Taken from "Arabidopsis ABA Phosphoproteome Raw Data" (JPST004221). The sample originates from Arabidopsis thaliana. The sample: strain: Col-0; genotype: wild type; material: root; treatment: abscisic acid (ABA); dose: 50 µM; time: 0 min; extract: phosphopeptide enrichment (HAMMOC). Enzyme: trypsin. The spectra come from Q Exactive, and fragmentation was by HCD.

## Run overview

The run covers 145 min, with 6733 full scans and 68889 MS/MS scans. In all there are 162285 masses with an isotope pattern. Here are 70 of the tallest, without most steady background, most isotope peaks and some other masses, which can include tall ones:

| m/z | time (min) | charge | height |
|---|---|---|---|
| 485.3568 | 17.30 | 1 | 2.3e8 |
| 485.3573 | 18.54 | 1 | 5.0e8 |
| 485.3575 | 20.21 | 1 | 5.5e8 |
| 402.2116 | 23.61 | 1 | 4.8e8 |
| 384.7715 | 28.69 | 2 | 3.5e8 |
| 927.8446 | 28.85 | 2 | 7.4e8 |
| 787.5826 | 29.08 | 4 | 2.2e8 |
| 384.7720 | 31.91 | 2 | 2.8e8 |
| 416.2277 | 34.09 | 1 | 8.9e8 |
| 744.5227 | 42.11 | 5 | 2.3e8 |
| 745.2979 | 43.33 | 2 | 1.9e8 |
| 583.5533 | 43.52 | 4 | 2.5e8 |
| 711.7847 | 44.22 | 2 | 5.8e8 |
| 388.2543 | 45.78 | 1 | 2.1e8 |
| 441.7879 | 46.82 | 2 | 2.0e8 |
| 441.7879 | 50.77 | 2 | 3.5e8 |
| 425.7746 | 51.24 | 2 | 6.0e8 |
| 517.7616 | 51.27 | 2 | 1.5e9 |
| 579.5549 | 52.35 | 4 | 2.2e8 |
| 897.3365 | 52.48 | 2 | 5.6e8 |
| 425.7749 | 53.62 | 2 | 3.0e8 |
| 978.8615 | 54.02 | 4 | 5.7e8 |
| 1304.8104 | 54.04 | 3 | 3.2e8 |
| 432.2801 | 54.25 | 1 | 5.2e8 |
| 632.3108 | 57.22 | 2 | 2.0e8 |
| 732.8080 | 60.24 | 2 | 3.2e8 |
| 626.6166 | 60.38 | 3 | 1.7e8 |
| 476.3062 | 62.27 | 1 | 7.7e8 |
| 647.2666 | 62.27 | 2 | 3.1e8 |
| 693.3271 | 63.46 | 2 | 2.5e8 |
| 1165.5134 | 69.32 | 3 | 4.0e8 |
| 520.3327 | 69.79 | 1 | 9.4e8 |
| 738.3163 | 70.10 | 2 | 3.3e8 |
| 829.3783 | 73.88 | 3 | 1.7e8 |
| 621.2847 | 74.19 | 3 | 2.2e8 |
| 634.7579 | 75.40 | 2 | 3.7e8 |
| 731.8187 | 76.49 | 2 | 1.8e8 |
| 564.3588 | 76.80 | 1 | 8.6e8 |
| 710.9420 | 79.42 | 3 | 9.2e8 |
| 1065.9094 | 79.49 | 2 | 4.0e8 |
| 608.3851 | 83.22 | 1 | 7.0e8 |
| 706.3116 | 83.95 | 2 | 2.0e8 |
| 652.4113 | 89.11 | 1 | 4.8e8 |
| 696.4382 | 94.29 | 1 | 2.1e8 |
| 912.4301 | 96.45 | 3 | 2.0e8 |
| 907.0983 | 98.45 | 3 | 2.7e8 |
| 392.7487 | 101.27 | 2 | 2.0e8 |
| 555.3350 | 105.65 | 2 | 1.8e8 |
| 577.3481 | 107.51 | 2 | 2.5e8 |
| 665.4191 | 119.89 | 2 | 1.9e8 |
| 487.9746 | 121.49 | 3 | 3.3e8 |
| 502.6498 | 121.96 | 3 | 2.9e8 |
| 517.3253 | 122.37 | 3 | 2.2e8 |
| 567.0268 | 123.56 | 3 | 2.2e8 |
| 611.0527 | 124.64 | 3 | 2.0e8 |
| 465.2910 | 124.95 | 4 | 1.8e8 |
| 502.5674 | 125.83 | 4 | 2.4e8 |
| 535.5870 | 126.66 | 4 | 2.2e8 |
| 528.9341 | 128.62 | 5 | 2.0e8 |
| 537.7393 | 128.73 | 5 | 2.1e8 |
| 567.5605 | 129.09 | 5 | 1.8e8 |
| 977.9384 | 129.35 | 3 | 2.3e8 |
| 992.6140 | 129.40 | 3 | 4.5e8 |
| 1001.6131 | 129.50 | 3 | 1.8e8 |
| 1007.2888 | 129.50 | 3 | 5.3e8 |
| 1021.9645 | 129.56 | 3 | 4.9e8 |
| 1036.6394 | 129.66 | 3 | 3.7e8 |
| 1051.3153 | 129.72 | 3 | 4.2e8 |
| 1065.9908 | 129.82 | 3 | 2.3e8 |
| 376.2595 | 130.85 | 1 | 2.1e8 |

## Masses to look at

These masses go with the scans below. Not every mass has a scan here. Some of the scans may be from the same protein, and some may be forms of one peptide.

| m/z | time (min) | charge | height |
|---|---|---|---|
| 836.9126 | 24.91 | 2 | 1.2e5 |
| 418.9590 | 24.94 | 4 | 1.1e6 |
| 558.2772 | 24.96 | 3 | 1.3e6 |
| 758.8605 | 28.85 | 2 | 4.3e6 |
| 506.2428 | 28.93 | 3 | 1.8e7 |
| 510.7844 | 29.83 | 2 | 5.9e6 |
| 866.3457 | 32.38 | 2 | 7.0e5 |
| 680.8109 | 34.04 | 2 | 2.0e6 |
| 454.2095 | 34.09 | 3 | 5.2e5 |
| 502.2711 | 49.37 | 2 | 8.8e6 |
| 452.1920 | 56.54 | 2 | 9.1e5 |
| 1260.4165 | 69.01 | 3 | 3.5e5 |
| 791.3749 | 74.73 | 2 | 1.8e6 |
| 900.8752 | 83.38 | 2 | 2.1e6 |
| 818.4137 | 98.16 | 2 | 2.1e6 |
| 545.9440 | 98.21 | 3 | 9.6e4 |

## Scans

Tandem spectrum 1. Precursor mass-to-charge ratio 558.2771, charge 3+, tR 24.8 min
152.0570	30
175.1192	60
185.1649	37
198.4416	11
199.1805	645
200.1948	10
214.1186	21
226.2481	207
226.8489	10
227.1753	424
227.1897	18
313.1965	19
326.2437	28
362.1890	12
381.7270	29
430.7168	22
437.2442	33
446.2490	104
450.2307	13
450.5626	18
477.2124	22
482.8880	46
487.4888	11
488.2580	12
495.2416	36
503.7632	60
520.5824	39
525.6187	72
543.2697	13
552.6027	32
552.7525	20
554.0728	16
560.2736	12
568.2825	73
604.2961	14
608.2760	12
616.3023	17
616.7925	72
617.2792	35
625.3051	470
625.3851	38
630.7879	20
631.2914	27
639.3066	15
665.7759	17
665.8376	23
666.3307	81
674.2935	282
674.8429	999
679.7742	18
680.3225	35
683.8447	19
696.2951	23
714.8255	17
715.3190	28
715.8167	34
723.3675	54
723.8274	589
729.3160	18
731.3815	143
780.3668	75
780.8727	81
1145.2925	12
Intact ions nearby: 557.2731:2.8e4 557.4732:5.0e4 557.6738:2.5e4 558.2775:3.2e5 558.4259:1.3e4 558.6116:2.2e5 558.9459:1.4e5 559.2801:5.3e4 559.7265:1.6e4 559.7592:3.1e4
Assignments: 175.1192: y1, 199.1805: a2, 214.1186: int. VN, 227.1753: b2, 313.1965: y5-H3PO4(2+), 326.2437: b3, 362.1890: y5(2+), 381.7270: y6-H3PO4(2+), 430.7168: y6(2+), 446.2490: y7-H3PO4(2+), 482.8880: y11(3+), 495.2416: y7(2+), 503.7632: y8-H3PO4(2+), 520.5824: y12(3+), 525.6187: parent-H3PO4(3+), 552.6027: parent-NH3(3+), 552.7525: y8(2+), 568.2825: y9-H3PO4(2+), 617.2792: y9(2+), 625.3051: y10-H3PO4(2+), 625.3851: y5-H3PO4, 665.7759: y10-NH3(2+), 674.2935: y10(2+), 674.8429: y11-H3PO4(2+), 714.8255: y11-H2O(2+), 715.3190: y11-NH3(2+), 715.8167: y11-NH3(2+) iso1, 723.3675: y5, 723.8274: y11(2+), 731.3815: y12-H3PO4(2+), 780.3668: y12(2+), 780.8727: y12(2+) iso1
Candidates, best first:
- LLVNEDEHPS(ph)KRR (0.99)
Source protein: Pyridoxal phosphate (PLP)-dependent transferases superfamily protein (At5g66950, A0A5S9YHY8)

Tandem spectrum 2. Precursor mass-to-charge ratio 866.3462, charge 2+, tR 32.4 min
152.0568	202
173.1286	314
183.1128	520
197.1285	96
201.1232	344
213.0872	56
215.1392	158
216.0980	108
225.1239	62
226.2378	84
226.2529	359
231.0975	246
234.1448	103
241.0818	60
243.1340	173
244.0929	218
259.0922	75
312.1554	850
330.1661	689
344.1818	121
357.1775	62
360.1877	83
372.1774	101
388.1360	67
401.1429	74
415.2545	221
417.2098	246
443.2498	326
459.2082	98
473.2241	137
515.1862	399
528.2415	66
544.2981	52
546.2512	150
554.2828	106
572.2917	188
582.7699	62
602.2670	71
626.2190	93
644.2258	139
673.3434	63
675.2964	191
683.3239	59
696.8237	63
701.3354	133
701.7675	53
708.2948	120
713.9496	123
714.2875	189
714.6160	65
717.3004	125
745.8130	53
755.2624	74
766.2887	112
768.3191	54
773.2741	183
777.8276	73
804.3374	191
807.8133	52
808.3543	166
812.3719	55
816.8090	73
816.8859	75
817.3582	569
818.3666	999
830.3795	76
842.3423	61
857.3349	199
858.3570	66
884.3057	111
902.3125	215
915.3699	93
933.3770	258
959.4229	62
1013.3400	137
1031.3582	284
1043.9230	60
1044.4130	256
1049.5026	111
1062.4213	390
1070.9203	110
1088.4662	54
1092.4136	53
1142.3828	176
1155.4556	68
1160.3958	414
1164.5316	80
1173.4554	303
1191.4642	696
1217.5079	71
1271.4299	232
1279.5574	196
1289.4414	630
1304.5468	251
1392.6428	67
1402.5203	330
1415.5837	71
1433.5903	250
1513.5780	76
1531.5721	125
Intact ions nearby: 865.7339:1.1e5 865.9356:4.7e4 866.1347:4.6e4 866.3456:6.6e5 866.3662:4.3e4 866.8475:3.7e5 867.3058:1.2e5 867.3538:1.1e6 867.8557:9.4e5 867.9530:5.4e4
Assignments: 173.1286: a2, 183.1128: b2-H2O, 201.1232: b2, 213.0872: int. TE-H2O, 215.1392: int. EI-CO, 225.1239: int. EI-H2O, 231.0975: int. TE, 234.1448: y2, 241.0818: int. EE-H2O, 243.1340: int. EI, 244.0929: int. EGG, 259.0922: int. EE, 312.1554: b3-H2O, 330.1661: b3, 344.1818: int. TEI, 360.1877: y4-H3PO4, 372.1774: int. EIE, 388.1360: int. EEE, 401.1429: y3, 415.2545: a4, 417.2098: y5-H3PO4, 443.2498: b4, 473.2241: int. TEIE, 515.1862: y5, 544.2981: a5, 546.2512: y6-H3PO4, 554.2828: b5-H2O, 572.2917: b5, 626.2190: y6-H2O, 644.2258: y6, 673.3434: a6, 675.2964: y7-H3PO4, 683.3239: b6-H2O, 701.3354: b6, 701.7675: y12(2+), 717.3004: y13-H3PO4(2+), 755.2624: y7-H2O, 766.2887: y13(2+), 773.2741: y7, 804.3374: y8-H3PO4, 807.8133: y14-H2O(2+), 812.3719: b7-H2O, 816.8090: y14(2+), 817.3582: parent-H3PO4(2+), 830.3795: b7, 857.3349: parent-H2O(2+), 884.3057: y8-H2O, 902.3125: y8, 933.3770: y9-H3PO4, 959.4229: b8, 1013.3400: y9-H2O, 1031.3582: y9, 1062.4213: y10-H3PO4, 1088.4662: b9, 1142.3828: y10-H2O, 1160.3958: y10, 1191.4642: y11-H3PO4, 1217.5079: b10, 1271.4299: y11-H2O, 1289.4414: y11, 1304.5468: y12-H3PO4, 1402.5203: y12, 1433.5903: y13-H3PO4, 1531.5721: y13
Candidates, best first:
- VTEIEEEEEEGGS(ph)SK (0.80)
- VTEIEEEEEEGGSS(ph)K (0.15)
Source protein: Pyridoxal phosphate (PLP)-dependent transferases superfamily protein (At5g66950, A0A5S9YHY8)

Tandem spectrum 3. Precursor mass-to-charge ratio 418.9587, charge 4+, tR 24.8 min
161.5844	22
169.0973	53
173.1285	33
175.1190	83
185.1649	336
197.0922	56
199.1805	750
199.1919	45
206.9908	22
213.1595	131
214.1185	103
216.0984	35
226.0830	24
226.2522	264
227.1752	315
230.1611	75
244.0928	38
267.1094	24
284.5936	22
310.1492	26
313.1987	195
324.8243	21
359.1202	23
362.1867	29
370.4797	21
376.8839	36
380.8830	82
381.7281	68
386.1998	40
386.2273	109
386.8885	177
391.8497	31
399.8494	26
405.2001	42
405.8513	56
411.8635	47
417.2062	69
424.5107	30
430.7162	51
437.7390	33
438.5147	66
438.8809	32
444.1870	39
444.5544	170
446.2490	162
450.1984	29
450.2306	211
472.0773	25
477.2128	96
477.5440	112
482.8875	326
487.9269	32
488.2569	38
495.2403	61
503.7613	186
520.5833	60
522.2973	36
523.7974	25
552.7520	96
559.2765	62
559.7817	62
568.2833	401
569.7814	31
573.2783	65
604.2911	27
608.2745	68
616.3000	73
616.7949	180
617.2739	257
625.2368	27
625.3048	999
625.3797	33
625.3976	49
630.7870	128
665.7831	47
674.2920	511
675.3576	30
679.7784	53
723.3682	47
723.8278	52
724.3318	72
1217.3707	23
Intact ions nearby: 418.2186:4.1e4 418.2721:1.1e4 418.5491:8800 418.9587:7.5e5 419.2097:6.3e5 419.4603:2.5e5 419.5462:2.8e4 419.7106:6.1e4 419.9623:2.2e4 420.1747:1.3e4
The same neutral mass as scan 1, in a different charge state and at about the same time. Recurring here: that scan's y6(2+), y7(2+), y8(2+), y9(2+), y10(2+), y11(2+), y11(3+) and y12(3+).
Assignments: 175.1190: y1, 185.1649: int. LV-CO, 199.1805: a2, 213.1595: int. LV, 214.1185: int. VN, 216.0984: int. NE-CO, 226.0830: int. NE-H2O, 227.1752: b2, 230.1611: y3(2+), 244.0928: int. NE, 267.1094: int. EH, 313.1987: y5-H3PO4(2+), 359.1202: int. NED, 362.1867: y5(2+), 381.7281: y6-H3PO4(2+), 430.7162: y6(2+), 446.2490: y7-H3PO4(2+), 482.8875: y11(3+), 495.2403: y7(2+), 503.7613: y8-H3PO4(2+), 520.5833: y12(3+), 552.7520: y8(2+), 568.2833: y9-H3PO4(2+), 617.2739: y9(2+), 625.3048: y10-H3PO4(2+), 665.7831: y10-NH3(2+), 674.2920: y10(2+), 723.3682: y5, 723.8278: y11(2+), 724.3318: y11(2+) iso1
Candidates, best first:
- LLVNEDEHPS(ph)KRR (0.99)
Source protein: Pyridoxal phosphate (PLP)-dependent transferases superfamily protein (At5g66950, A0A5S9YHY8)

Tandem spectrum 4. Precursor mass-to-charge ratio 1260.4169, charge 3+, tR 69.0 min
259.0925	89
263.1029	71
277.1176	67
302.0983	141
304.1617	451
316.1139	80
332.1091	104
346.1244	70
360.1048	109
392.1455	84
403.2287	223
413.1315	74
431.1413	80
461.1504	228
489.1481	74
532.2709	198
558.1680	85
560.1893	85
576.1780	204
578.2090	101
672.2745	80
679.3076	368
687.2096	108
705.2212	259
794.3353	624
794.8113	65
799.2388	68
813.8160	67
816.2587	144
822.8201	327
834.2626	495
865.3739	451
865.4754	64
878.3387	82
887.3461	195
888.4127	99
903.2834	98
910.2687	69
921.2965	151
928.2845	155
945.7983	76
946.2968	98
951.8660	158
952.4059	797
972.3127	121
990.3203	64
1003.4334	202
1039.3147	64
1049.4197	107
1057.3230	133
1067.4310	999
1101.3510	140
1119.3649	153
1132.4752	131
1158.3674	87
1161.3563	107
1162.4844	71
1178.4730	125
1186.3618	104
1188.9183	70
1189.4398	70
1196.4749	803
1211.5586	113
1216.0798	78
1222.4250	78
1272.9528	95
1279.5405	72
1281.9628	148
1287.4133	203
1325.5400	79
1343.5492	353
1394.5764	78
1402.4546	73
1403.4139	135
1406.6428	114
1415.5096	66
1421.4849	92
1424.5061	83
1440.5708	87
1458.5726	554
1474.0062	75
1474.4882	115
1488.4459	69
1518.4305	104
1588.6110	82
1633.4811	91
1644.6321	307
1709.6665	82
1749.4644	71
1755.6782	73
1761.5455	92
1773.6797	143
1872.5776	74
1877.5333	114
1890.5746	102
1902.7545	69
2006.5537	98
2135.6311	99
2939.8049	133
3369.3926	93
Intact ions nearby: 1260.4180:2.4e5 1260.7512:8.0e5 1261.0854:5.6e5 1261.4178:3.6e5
Assignments: 259.0925: int. EE, 263.1029: int. DF, 277.1176: int. FE, 302.0983: int. GED, 304.1617: y2, 316.1139: int. EGE, 332.1091: b3, 346.1244: int. TDE, 360.1048: int. DED, 392.1455: int. EDF, 403.2287: y3, 431.1413: int. EGED, 461.1504: b4, 489.1481: int. DEDE, 532.2709: y4, 558.1680: b5-H2O, 576.1780: b5, 672.2745: y11(2+), 679.3076: y5, 687.2096: b6-H2O, 705.2212: b6, 794.3353: y6, 813.8160: y14-H2O(2+), 816.2587: b7-H2O, 822.8201: y14(2+), 834.2626: b7, 865.3739: y7, 878.3387: y15-H2O(2+), 887.3461: y15(2+), 888.4127: y8-CH4SO, 903.2834: b8-H2O, 921.2965: b8, 951.8660: y16(2+), 952.4059: y8, 990.3203: b9-H3PO4, 1003.4334: y9-CH4SO, 1049.4197: y9-H2O, 1067.4310: y9, 1119.3649: b10-H3PO4, 1132.4752: y10-CH4SO, 1178.4730: y10-H2O, 1188.9183: y20(2+), 1196.4749: y10, 1272.9528: y22-H2O(2+), 1279.5405: y11-CH4SO, 1281.9628: y22(2+), 1325.5400: y11-H2O, 1343.5492: y11, 1394.5764: y12-CH4SO, 1403.4139: b12, 1424.5061: y25-H3PO4(2+), 1440.5708: y12-H2O, 1458.5726: y12, 1518.4305: b13, 1644.6321: y14, 1755.6782: y15-H2O, 1773.6797: y15, 1877.5333: b16, 2006.5537: b17, 2135.6311: b18
Candidates, best first:
- DTDEDEESS(ph)EGEDDDEEEGEDFEDSADM(ox)EVER (0.95)
Source protein: Large ribosomal subunit protein bL21m (RPL21M, Q8L9A0)

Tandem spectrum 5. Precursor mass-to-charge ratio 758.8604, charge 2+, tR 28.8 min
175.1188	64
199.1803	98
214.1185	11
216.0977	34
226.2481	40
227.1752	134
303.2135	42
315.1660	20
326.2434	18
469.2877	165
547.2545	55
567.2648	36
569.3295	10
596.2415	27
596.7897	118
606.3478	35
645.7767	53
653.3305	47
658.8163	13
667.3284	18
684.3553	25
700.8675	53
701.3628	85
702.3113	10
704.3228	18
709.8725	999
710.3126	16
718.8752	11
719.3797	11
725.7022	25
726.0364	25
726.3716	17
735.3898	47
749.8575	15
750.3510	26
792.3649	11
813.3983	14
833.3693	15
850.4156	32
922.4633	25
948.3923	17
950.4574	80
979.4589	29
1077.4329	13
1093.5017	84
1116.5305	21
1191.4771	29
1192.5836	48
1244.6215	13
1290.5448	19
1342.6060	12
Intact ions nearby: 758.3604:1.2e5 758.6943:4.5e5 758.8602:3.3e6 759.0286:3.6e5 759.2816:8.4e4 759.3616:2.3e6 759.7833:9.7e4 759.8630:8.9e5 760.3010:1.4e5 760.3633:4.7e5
Against scan 3, the neutral mass is about 156.10 Da lighter. Recurring here: scan 3's b2 and y1. Shifted by that mass, divided by the ion's charge: that scan's y5 to 567.2648 (y4 here), y10(2+) to 596.2415 (y9(2+) here), y11(2+) to 645.7767 (y10(2+) here).
Assignments: 175.1188: y1, 199.1803: a2, 214.1185: int. VN, 227.1752: b2, 303.2135: y2, 326.2434: b3, 469.2877: y4-H3PO4, 547.2545: y9-H3PO4(2+), 567.2648: y4, 569.3295: b5, 596.2415: y9(2+), 596.7897: y10-H3PO4(2+), 606.3478: y5-H3PO4, 645.7767: y10(2+), 653.3305: y11-H3PO4(2+), 667.3284: b6-NH3, 684.3553: b6, 704.3228: y5, 709.8725: parent-H3PO4(2+), 735.3898: y6-H3PO4, 749.8575: parent-H2O(2+), 750.3510: parent-NH3(2+), 813.3983: b7, 833.3693: y6, 850.4156: y7-H3PO4, 922.4633: a8, 948.3923: y7, 950.4574: b8, 979.4589: y8-H3PO4, 1077.4329: y8, 1093.5017: y9-H3PO4, 1116.5305: b10-H3PO4, 1191.4771: y9, 1244.6215: b11-H3PO4, 1290.5448: y10, 1342.6060: b11
Candidates, best first:
- LLVNEDEHPS(ph)KR (0.99)
Source protein: Pyridoxal phosphate (PLP)-dependent transferases superfamily protein (At5g66950, A0A5S9YHY8)

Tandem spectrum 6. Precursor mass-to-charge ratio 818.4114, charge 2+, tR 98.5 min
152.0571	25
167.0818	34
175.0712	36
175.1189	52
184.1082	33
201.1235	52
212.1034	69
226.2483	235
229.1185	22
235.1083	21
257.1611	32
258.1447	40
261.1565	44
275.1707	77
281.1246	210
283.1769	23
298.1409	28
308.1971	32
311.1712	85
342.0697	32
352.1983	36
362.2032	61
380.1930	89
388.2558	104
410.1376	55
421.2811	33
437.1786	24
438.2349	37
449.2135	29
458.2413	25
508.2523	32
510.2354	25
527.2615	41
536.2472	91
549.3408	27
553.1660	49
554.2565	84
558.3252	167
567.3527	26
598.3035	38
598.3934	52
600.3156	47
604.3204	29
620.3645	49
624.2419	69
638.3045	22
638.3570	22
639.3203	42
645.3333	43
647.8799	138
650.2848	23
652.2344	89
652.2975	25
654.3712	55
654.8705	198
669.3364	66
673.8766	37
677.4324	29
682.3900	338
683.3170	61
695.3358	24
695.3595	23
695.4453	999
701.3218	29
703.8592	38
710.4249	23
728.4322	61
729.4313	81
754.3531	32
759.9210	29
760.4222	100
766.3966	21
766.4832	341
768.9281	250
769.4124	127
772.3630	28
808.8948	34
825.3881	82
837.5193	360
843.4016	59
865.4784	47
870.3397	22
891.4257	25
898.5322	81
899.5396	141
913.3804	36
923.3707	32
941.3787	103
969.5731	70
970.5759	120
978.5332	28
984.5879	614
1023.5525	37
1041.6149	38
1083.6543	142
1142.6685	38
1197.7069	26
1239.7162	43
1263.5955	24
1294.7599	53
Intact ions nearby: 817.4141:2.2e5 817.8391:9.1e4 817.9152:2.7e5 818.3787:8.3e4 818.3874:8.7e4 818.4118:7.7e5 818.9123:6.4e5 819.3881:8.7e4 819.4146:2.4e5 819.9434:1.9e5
Assignments: 175.0712: b2, 184.1082: int. PN-CO, 212.1034: int. PN, 257.1611: y2-H2O, 258.1447: y2-NH3, 275.1707: y2, 308.1971: int. PPI, 311.1712: int. PNV, 342.0697: b3, 388.2558: y3, 421.2811: int. PPIL, 458.2413: int. PNVF, 549.3408: int. PPILQ, 553.1660: b5, 554.2565: b6-H3PO4, 598.3934: y5, 600.3156: int. PNVFAA, 624.2419: a6, 647.8799: y12(2+), 652.2344: b6, 682.3900: y13-H3PO4(2+), 695.4453: y6, 701.3218: b7-H3PO4, 766.4832: y7, 772.3630: b8-H3PO4, 837.5193: y8, 843.4016: b9-H3PO4, 870.3397: b8, 913.3804: a9, 923.3707: b9-H2O, 941.3787: b9, 984.5879: y9, 1083.6543: y10, 1197.7069: y11, 1294.7599: y12
Candidates, best first:
- SSS(ph)PNVFAAPPILQK (0.98)
Source protein: Small RNA 2'-O-methyltransferase (HEN1, Q9C5Q8)

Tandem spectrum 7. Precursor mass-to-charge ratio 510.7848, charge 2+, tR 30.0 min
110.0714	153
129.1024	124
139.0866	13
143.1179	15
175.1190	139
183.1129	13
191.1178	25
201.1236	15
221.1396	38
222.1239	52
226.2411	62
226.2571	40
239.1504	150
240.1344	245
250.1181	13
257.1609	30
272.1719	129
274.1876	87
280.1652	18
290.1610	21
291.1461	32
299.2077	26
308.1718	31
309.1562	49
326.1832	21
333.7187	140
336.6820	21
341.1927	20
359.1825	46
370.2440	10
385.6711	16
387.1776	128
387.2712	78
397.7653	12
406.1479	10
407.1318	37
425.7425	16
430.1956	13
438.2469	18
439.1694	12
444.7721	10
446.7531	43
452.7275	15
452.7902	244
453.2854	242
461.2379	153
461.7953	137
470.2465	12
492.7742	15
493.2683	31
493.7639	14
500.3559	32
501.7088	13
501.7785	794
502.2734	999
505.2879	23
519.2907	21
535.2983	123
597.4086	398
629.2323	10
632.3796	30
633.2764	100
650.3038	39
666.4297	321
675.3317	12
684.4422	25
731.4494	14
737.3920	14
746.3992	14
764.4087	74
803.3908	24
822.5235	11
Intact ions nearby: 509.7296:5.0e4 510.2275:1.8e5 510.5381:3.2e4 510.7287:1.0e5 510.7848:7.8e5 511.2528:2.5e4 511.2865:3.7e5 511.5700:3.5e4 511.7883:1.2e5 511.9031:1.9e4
Assignments: 175.1190: y1, 239.1504: b2-H2O, 240.1344: b2-NH3, 257.1609: b2, 274.1876: y2, 299.2077: y5(2+), 326.1832: b3-H3PO4, 333.7187: y6-H3PO4(2+), 370.2440: y3-NH3, 387.2712: y3, 397.7653: y7-H3PO4(2+), 406.1479: b3-H2O, 407.1318: b3-NH3, 446.7531: y7(2+), 461.7953: parent-H3PO4(2+), 500.3559: y4, 501.7785: parent-H2O(2+), 502.2734: parent-NH3(2+), 597.4086: y5, 666.4297: y6-H3PO4, 746.3992: y6-H2O, 764.4087: y6
Candidates, best first:
- QKS(ph)PLLVR (0.99)
Source protein: Pyridoxal phosphate (PLP)-dependent transferases superfamily protein (At5g66950, A0A5S9YHY8)

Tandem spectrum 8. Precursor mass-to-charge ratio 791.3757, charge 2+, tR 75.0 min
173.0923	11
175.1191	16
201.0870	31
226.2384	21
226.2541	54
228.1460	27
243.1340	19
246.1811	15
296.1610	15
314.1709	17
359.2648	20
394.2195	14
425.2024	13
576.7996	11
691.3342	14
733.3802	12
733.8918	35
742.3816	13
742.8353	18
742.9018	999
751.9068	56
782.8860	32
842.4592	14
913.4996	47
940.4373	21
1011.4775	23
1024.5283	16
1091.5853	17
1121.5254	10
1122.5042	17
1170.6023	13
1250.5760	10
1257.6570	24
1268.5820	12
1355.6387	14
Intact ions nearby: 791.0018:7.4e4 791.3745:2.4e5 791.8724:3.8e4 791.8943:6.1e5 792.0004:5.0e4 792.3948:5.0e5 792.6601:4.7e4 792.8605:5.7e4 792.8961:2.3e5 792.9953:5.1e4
Assignments: 173.0923: a2, 201.0870: b2, 246.1811: y2, 296.1610: b3-H2O, 314.1709: b3, 359.2648: y3, 425.2024: b4-H2O, 691.3342: y12(2+), 742.3816: parent-H3PO4(2+), 842.4592: y8-H3PO4, 913.4996: y9-H3PO4, 940.4373: y8, 1011.4775: y9, 1121.5254: y10-H2O, 1122.5042: y10-NH3, 1170.6023: y11-H3PO4, 1250.5760: y11-H2O, 1268.5820: y11
Candidates, best first:
- EALEQAS(ph)EDGLLVK (0.90)
Source protein: Pyridoxal phosphate (PLP)-dependent transferases superfamily protein (At5g66950, A0A5S9YHY8)

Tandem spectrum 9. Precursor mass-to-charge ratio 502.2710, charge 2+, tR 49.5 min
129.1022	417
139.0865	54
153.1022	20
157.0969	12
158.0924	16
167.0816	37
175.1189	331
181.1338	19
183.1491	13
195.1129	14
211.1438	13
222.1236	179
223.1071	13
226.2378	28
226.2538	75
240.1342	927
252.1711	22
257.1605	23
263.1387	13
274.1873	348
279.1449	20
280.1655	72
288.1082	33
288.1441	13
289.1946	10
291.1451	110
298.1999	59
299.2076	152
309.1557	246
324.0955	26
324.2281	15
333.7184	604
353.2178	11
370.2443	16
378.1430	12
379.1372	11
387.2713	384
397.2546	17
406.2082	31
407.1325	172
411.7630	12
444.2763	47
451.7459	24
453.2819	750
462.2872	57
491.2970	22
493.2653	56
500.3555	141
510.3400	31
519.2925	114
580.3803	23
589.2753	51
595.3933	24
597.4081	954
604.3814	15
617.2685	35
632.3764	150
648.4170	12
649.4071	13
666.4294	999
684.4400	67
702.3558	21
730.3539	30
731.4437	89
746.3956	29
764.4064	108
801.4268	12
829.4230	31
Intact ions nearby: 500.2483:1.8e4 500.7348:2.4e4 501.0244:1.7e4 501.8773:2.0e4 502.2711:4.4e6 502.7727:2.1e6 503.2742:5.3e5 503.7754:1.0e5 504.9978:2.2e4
Against scan 7, the neutral mass is about 17.03 Da lighter. Recurring here: scan 7's y1, y2, y3, y4, y5, y5(2+) and y6. Shifted by that mass: that scan's b2 to 240.1342.
Assignments: 158.0924: y1-NH3, 175.1189: y1, 183.1491: int. PL-CO, 211.1438: int. PL, 222.1236: b2-H2O, 223.1071: b2-NH3, 240.1342: b2, 257.1605: y2-NH3, 274.1873: y2, 299.2076: y5(2+), 309.1557: b3-H3PO4, 324.2281: int. PLL, 333.7184: y6-H3PO4(2+), 370.2443: y3-NH3, 378.1430: int. S(ph)PL, 379.1372: a3, 387.2713: y3, 406.2082: b4-H3PO4, 407.1325: b3, 453.2819: parent-H3PO4(2+), 493.2653: parent-H2O(2+), 500.3555: y4, 519.2925: b5-H3PO4, 580.3803: y5-NH3, 589.2753: a5, 597.4081: y5, 617.2685: b5, 632.3764: b6-H3PO4, 666.4294: y6-H3PO4, 702.3558: a6, 730.3539: b6, 731.4437: b7-H3PO4, 746.3956: y6-H2O, 764.4064: y6, 801.4268: a7, 829.4230: b7
Candidates, best first:
- (pyro)-QKS(ph)PLLVR (0.99)
Source protein: Pyridoxal phosphate (PLP)-dependent transferases superfamily protein (At5g66950, A0A5S9YHY8)

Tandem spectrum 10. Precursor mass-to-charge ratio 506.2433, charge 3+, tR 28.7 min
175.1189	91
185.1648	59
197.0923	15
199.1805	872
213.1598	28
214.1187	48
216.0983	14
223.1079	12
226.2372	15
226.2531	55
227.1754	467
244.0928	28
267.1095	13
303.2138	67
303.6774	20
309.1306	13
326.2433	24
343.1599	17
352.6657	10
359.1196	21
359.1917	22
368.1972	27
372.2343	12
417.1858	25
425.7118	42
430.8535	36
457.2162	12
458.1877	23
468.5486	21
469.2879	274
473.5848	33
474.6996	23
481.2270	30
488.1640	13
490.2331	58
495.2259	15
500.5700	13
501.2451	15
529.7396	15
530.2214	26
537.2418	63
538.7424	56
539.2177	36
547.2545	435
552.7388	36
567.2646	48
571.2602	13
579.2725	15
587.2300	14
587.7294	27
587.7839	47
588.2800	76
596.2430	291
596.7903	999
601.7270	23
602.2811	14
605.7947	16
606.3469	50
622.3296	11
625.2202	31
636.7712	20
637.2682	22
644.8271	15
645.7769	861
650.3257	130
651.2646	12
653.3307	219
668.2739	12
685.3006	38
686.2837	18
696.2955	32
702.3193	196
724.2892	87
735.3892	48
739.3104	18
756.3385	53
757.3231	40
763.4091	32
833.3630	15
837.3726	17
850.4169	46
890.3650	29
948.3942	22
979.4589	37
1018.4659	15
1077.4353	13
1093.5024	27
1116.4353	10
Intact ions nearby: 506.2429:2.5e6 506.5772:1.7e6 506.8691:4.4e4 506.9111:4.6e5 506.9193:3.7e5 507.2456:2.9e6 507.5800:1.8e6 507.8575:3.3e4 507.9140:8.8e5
The same neutral mass as scan 5, in a different charge state and at about the same time. Recurring here: scan 5's y1, y2, y4, y6, y7, y8, y9(2+) and y10(2+).
Assignments: 175.1189: y1, 185.1648: int. LV-CO, 199.1805: a2, 213.1598: int. LV, 214.1187: int. VN, 216.0983: int. NE-CO, 227.1754: b2, 244.0928: int. NE, 267.1095: int. EH, 303.2138: y2, 303.6774: y5-H3PO4(2+), 326.2433: b3, 343.1599: int. VNE, 352.6657: y5(2+), 359.1196: int. NED, 368.1972: y6-H3PO4(2+), 372.2343: y3-H3PO4, 417.1858: y6(2+), 425.7118: y7-H3PO4(2+), 430.8535: y10(3+), 458.1877: int. VNED, 468.5486: y11(3+), 469.2879: y4-H3PO4, 473.5848: parent-H3PO4(3+), 474.6996: y7(2+), 488.1640: int. NEDE, 490.2331: y8-H3PO4(2+), 500.5700: parent-NH3(3+), 530.2214: y8-H2O(2+), 539.2177: y8(2+), 547.2545: y9-H3PO4(2+), 567.2646: y4, 587.7294: y9-NH3(2+), 596.2430: y9(2+), 596.7903: y10-H3PO4(2+), 606.3469: y5-H3PO4, 636.7712: y10-H2O(2+), 637.2682: y10-NH3(2+), 645.7769: y10(2+), 653.3307: y11-H3PO4(2+), 702.3193: y11(2+), 735.3892: y6-H3PO4, 833.3630: y6, 850.4169: y7-H3PO4, 948.3942: y7, 979.4589: y8-H3PO4, 1077.4353: y8, 1093.5024: y9-H3PO4
Candidates, best first:
- LLVNEDEHPS(ph)KR (0.99)
Source protein: Pyridoxal phosphate (PLP)-dependent transferases superfamily protein (At5g66950, A0A5S9YHY8)

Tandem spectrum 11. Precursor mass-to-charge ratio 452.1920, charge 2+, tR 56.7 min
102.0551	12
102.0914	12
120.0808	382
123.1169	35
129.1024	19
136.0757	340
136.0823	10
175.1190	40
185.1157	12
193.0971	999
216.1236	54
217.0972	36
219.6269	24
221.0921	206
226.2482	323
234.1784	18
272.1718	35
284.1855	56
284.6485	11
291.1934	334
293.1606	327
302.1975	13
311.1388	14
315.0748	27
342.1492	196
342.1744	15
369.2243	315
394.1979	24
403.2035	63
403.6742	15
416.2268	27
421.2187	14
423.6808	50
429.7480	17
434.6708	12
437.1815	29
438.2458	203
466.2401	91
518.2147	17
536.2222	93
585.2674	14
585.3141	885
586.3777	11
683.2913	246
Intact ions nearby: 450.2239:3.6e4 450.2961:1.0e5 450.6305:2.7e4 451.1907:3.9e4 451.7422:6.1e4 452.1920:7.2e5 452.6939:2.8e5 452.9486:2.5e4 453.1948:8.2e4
Assignments: 120.0808: imm F, 136.0757: imm Y, 175.1190: y1, 193.0971: a2, 219.6269: y4-H3PO4(2+), 221.0921: b2, 272.1718: y2, 293.1606: y5-H3PO4(2+), 311.1388: int. YF, 315.0748: int. FS(ph), 342.1492: y5(2+), 369.2243: y3, 403.2035: parent-H3PO4(2+), 423.6808: y6(2+), 437.1815: b4-H3PO4, 438.2458: y4-H3PO4, 518.2147: y4-H2O, 536.2222: y4, 585.3141: y5-H3PO4, 683.2913: y5
Candidates, best first:
- GYFS(ph)PPR (0.99)
Source protein: Remorin 4.2 (REM4.2, P93758)

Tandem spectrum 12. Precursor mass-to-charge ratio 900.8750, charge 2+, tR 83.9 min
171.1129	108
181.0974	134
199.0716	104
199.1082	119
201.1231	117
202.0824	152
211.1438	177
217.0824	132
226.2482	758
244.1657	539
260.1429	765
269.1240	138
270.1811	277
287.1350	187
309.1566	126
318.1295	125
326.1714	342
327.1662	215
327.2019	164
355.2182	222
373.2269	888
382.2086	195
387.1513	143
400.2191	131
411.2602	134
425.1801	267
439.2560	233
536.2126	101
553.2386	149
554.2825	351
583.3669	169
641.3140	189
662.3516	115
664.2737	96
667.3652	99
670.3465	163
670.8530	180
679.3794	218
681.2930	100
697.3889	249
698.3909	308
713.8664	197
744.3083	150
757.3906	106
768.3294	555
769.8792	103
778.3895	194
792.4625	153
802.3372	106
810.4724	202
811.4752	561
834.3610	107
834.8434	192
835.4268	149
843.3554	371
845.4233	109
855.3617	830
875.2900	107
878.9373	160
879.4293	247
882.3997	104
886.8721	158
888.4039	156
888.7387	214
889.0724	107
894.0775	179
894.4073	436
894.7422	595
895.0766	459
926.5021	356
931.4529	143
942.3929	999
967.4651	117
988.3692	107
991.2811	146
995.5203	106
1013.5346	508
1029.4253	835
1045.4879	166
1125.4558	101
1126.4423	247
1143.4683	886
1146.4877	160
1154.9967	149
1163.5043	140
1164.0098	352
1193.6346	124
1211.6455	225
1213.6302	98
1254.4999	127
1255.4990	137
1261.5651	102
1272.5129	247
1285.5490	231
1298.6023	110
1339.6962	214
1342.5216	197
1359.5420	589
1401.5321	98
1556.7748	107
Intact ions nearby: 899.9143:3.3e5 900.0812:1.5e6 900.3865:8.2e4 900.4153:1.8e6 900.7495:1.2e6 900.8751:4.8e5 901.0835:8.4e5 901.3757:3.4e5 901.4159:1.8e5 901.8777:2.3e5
Assignments: 269.1240: b3-H2O, 287.1350: b3, 318.1295: y3-H3PO4, 382.2086: b4-H2O, 400.2191: b4, 679.3794: b7-H2O, 697.3889: b7, 792.4625: b8-H2O, 810.4724: b8, 991.2811: y8, 1298.6023: b12, 1401.5321: y12
Candidates, best first:
- QGTLPTVIEEDDSSET(ph) (0.80)
- another sequence or form (0.20)
Source protein: Pyridoxal phosphate (PLP)-dependent transferases superfamily protein (At5g66950, A0A5S9YHY8), if the peptide is right

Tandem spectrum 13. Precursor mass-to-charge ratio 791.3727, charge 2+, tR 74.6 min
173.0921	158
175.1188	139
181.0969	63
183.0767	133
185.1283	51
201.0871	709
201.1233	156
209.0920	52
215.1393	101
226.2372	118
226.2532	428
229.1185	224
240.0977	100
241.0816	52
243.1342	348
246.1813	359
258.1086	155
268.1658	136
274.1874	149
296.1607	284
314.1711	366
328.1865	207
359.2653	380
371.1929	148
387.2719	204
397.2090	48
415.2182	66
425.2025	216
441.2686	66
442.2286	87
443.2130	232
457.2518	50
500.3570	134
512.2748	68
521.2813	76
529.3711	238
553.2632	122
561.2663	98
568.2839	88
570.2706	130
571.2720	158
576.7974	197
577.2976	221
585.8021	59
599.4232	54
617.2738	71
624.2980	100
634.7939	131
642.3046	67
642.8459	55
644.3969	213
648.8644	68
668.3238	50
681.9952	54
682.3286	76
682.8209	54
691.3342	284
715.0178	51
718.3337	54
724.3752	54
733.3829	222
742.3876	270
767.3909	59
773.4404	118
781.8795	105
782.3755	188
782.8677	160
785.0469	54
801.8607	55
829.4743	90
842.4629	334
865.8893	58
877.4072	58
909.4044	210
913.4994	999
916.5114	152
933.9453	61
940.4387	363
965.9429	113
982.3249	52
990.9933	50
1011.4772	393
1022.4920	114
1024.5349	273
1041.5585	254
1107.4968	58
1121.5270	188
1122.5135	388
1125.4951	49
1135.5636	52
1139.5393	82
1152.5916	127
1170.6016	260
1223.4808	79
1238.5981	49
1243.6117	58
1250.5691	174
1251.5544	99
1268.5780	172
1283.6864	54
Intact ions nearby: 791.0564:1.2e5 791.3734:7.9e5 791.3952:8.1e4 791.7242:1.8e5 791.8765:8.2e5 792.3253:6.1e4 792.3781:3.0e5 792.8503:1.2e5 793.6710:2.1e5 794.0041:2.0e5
Same precursor as scan 8 and at about the same time. The peaks in common include that scan's b2, b3, y2, y3, y8, y9, y11 and y12(2+).
Assignments: 173.0921: a2, 183.0767: b2-H2O, 185.1283: int. AL, 201.0871: b2, 215.1393: int. LE-CO, 240.0977: int. EQ-H2O, 243.1342: int. LE, 246.1813: y2, 258.1086: int. EQ, 296.1607: b3-H2O, 314.1711: b3, 359.2653: y3, 371.1929: int. LEQ, 415.2182: a4, 425.2025: b4-H2O, 442.2286: int. ALEQ, 443.2130: b4, 457.2518: y9-H3PO4(2+), 521.2813: y10-H3PO4(2+), 529.3711: y5, 553.2632: b5-H2O, 561.2663: y10-H2O(2+), 570.2706: y10(2+), 571.2720: b5, 585.8021: y11-H3PO4(2+), 624.2980: b6-H2O, 634.7939: y11(2+), 642.3046: b6, 644.3969: y6, 682.3286: y12-H2O(2+), 682.8209: y12-NH3(2+), 691.3342: y12(2+), 718.3337: y13-NH3(2+), 742.3876: parent-H3PO4(2+), 773.4404: y7, 782.3755: parent-H2O(2+), 782.8677: parent-NH3(2+), 842.4629: y8-H3PO4, 913.4994: y9-H3PO4, 940.4387: y8, 1011.4772: y9, 1041.5585: y10-H3PO4, 1121.5270: y10-H2O, 1122.5135: y10-NH3, 1139.5393: y10, 1170.6016: y11-H3PO4, 1223.4808: b11, 1238.5981: b12-H3PO4, 1250.5691: y11-H2O, 1251.5544: y11-NH3, 1268.5780: y11, 1283.6864: y12-H3PO4
Candidates, best first:
- EALEQAS(ph)EDGLLVK (0.99)
Source protein: Pyridoxal phosphate (PLP)-dependent transferases superfamily protein (At5g66950, A0A5S9YHY8)

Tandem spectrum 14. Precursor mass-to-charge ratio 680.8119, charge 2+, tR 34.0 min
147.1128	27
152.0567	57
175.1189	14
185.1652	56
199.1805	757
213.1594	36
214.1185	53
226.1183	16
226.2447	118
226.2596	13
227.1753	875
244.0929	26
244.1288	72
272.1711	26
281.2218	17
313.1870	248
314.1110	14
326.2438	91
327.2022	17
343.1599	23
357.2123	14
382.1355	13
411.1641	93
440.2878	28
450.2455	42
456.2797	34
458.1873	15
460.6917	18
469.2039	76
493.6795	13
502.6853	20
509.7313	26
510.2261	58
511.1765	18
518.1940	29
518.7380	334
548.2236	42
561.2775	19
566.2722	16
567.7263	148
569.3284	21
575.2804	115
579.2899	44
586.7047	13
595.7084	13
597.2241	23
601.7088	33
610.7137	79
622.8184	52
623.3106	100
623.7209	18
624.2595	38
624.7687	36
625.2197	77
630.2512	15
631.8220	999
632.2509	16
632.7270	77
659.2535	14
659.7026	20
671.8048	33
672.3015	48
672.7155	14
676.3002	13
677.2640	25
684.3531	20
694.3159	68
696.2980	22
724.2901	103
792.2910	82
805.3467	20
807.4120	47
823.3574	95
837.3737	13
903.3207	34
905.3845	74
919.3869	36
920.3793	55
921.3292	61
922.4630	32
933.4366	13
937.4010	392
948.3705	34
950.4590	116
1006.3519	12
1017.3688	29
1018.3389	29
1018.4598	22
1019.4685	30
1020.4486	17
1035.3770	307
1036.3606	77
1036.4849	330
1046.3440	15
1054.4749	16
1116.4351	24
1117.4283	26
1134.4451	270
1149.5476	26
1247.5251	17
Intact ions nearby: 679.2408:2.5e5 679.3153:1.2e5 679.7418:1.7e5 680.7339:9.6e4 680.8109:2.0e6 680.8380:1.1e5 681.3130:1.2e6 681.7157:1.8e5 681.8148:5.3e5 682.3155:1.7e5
Relative to scan 5, the neutral mass is about 156.10 Da lighter. Shared peaks include that scan's b2, b3, b5, b6 and b8. Shifted by that mass: scan 5's y2 to 147.1128 (y1 here), y4 to 411.1641 (y3 here), y5 to 548.2236 (y4 here), y6 to 677.2640 (y5 here), y7 to 792.2910 (y6 here).
Assignments: 147.1128: y1, 185.1652: int. LV-CO, 199.1805: a2, 213.1594: int. LV, 214.1185: int. VN, 227.1753: b2, 244.0929: int. NE, 313.1870: y3-H3PO4, 314.1110: y2, 326.2438: b3, 327.2022: int. LVN, 343.1599: int. VNE, 382.1355: int. DEH, 411.1641: y3, 440.2878: b4, 450.2455: y4-H3PO4, 458.1873: int. VNED, 469.2039: y8-H3PO4(2+), 511.1765: int. EDEH, 518.1940: y8(2+), 518.7380: y9-H3PO4(2+), 548.2236: y4, 567.7263: y9(2+), 569.3284: b5, 575.2804: y10-H3PO4(2+), 579.2899: y5-H3PO4, 631.8220: parent-H3PO4(2+), 659.2535: y5-H2O, 671.8048: parent-H2O(2+), 672.3015: parent-NH3(2+), 677.2640: y5, 684.3531: b6, 694.3159: y6-H3PO4, 792.2910: y6, 823.3574: y7-H3PO4, 903.3207: y7-H2O, 921.3292: y7, 922.4630: a8, 933.4366: b8-NH3, 937.4010: y8-H3PO4, 950.4590: b8, 1017.3688: y8-H2O, 1035.3770: y8, 1116.4351: y9-H2O, 1117.4283: y9-NH3, 1134.4451: y9, 1149.5476: y10-H3PO4, 1247.5251: y10
Candidates, best first:
- LLVNEDEHPS(ph)K (0.99)
Source protein: Pyridoxal phosphate (PLP)-dependent transferases superfamily protein (At5g66950, A0A5S9YHY8)

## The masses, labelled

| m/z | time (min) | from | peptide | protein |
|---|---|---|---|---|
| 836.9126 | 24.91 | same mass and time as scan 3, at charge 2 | LLVNEDEHPS(ph)KRR | Pyridoxal phosphate (PLP)-dependent transferases superfamily protein (A0A5S9YHY8) |
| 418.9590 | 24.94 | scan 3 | LLVNEDEHPS(ph)KRR | Pyridoxal phosphate (PLP)-dependent transferases superfamily protein (A0A5S9YHY8) |
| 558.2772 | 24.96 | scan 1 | LLVNEDEHPS(ph)KRR | Pyridoxal phosphate (PLP)-dependent transferases superfamily protein (A0A5S9YHY8) |
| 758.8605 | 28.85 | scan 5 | LLVNEDEHPS(ph)KR | Pyridoxal phosphate (PLP)-dependent transferases superfamily protein (A0A5S9YHY8) |
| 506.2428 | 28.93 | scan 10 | LLVNEDEHPS(ph)KR | Pyridoxal phosphate (PLP)-dependent transferases superfamily protein (A0A5S9YHY8) |
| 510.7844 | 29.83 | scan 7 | QKS(ph)PLLVR | Pyridoxal phosphate (PLP)-dependent transferases superfamily protein (A0A5S9YHY8) |
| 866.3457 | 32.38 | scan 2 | VTEIEEEEEEGGS(ph)SK (site uncertain) | Pyridoxal phosphate (PLP)-dependent transferases superfamily protein (A0A5S9YHY8) |
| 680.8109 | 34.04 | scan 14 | LLVNEDEHPS(ph)K | Pyridoxal phosphate (PLP)-dependent transferases superfamily protein (A0A5S9YHY8) |
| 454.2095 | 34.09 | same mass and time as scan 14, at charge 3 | LLVNEDEHPS(ph)K | Pyridoxal phosphate (PLP)-dependent transferases superfamily protein (A0A5S9YHY8) |
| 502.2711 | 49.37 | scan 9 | (pyro)-QKS(ph)PLLVR | Pyridoxal phosphate (PLP)-dependent transferases superfamily protein (A0A5S9YHY8) |
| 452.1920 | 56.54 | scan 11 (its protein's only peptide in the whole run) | GYFS(ph)PPR | REM4.2 (rests on one peptide) |
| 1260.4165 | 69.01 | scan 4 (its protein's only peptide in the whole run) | DTDEDEESS(ph)EGEDDDEEEGEDFEDSADM(ox)EVER | RPL21M (rests on one peptide) |
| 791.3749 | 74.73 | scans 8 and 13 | EALEQAS(ph)EDGLLVK | Pyridoxal phosphate (PLP)-dependent transferases superfamily protein (A0A5S9YHY8) |
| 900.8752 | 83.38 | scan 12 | QGTLPTVIEEDDSSET(ph) (uncertain) | Pyridoxal phosphate (PLP)-dependent transferases superfamily protein (A0A5S9YHY8), if the peptide is right |
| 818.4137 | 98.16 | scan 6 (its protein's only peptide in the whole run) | SSS(ph)PNVFAAPPILQK | HEN1 (rests on one peptide) |
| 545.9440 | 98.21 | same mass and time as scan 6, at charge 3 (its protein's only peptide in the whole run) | SSS(ph)PNVFAAPPILQK | HEN1 (rests on one peptide) |

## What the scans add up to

- Scans 1, 2, 3, 5, 7, 8, 9, 10, 13 and 14: 6 peptides of Pyridoxal phosphate (PLP)-dependent transferases superfamily protein (At5g66950, A0A5S9YHY8). These scans cover residues 47-60, 517-524, 586-600 and 641-653 of its 870 residues. Scan 12 may belong here too.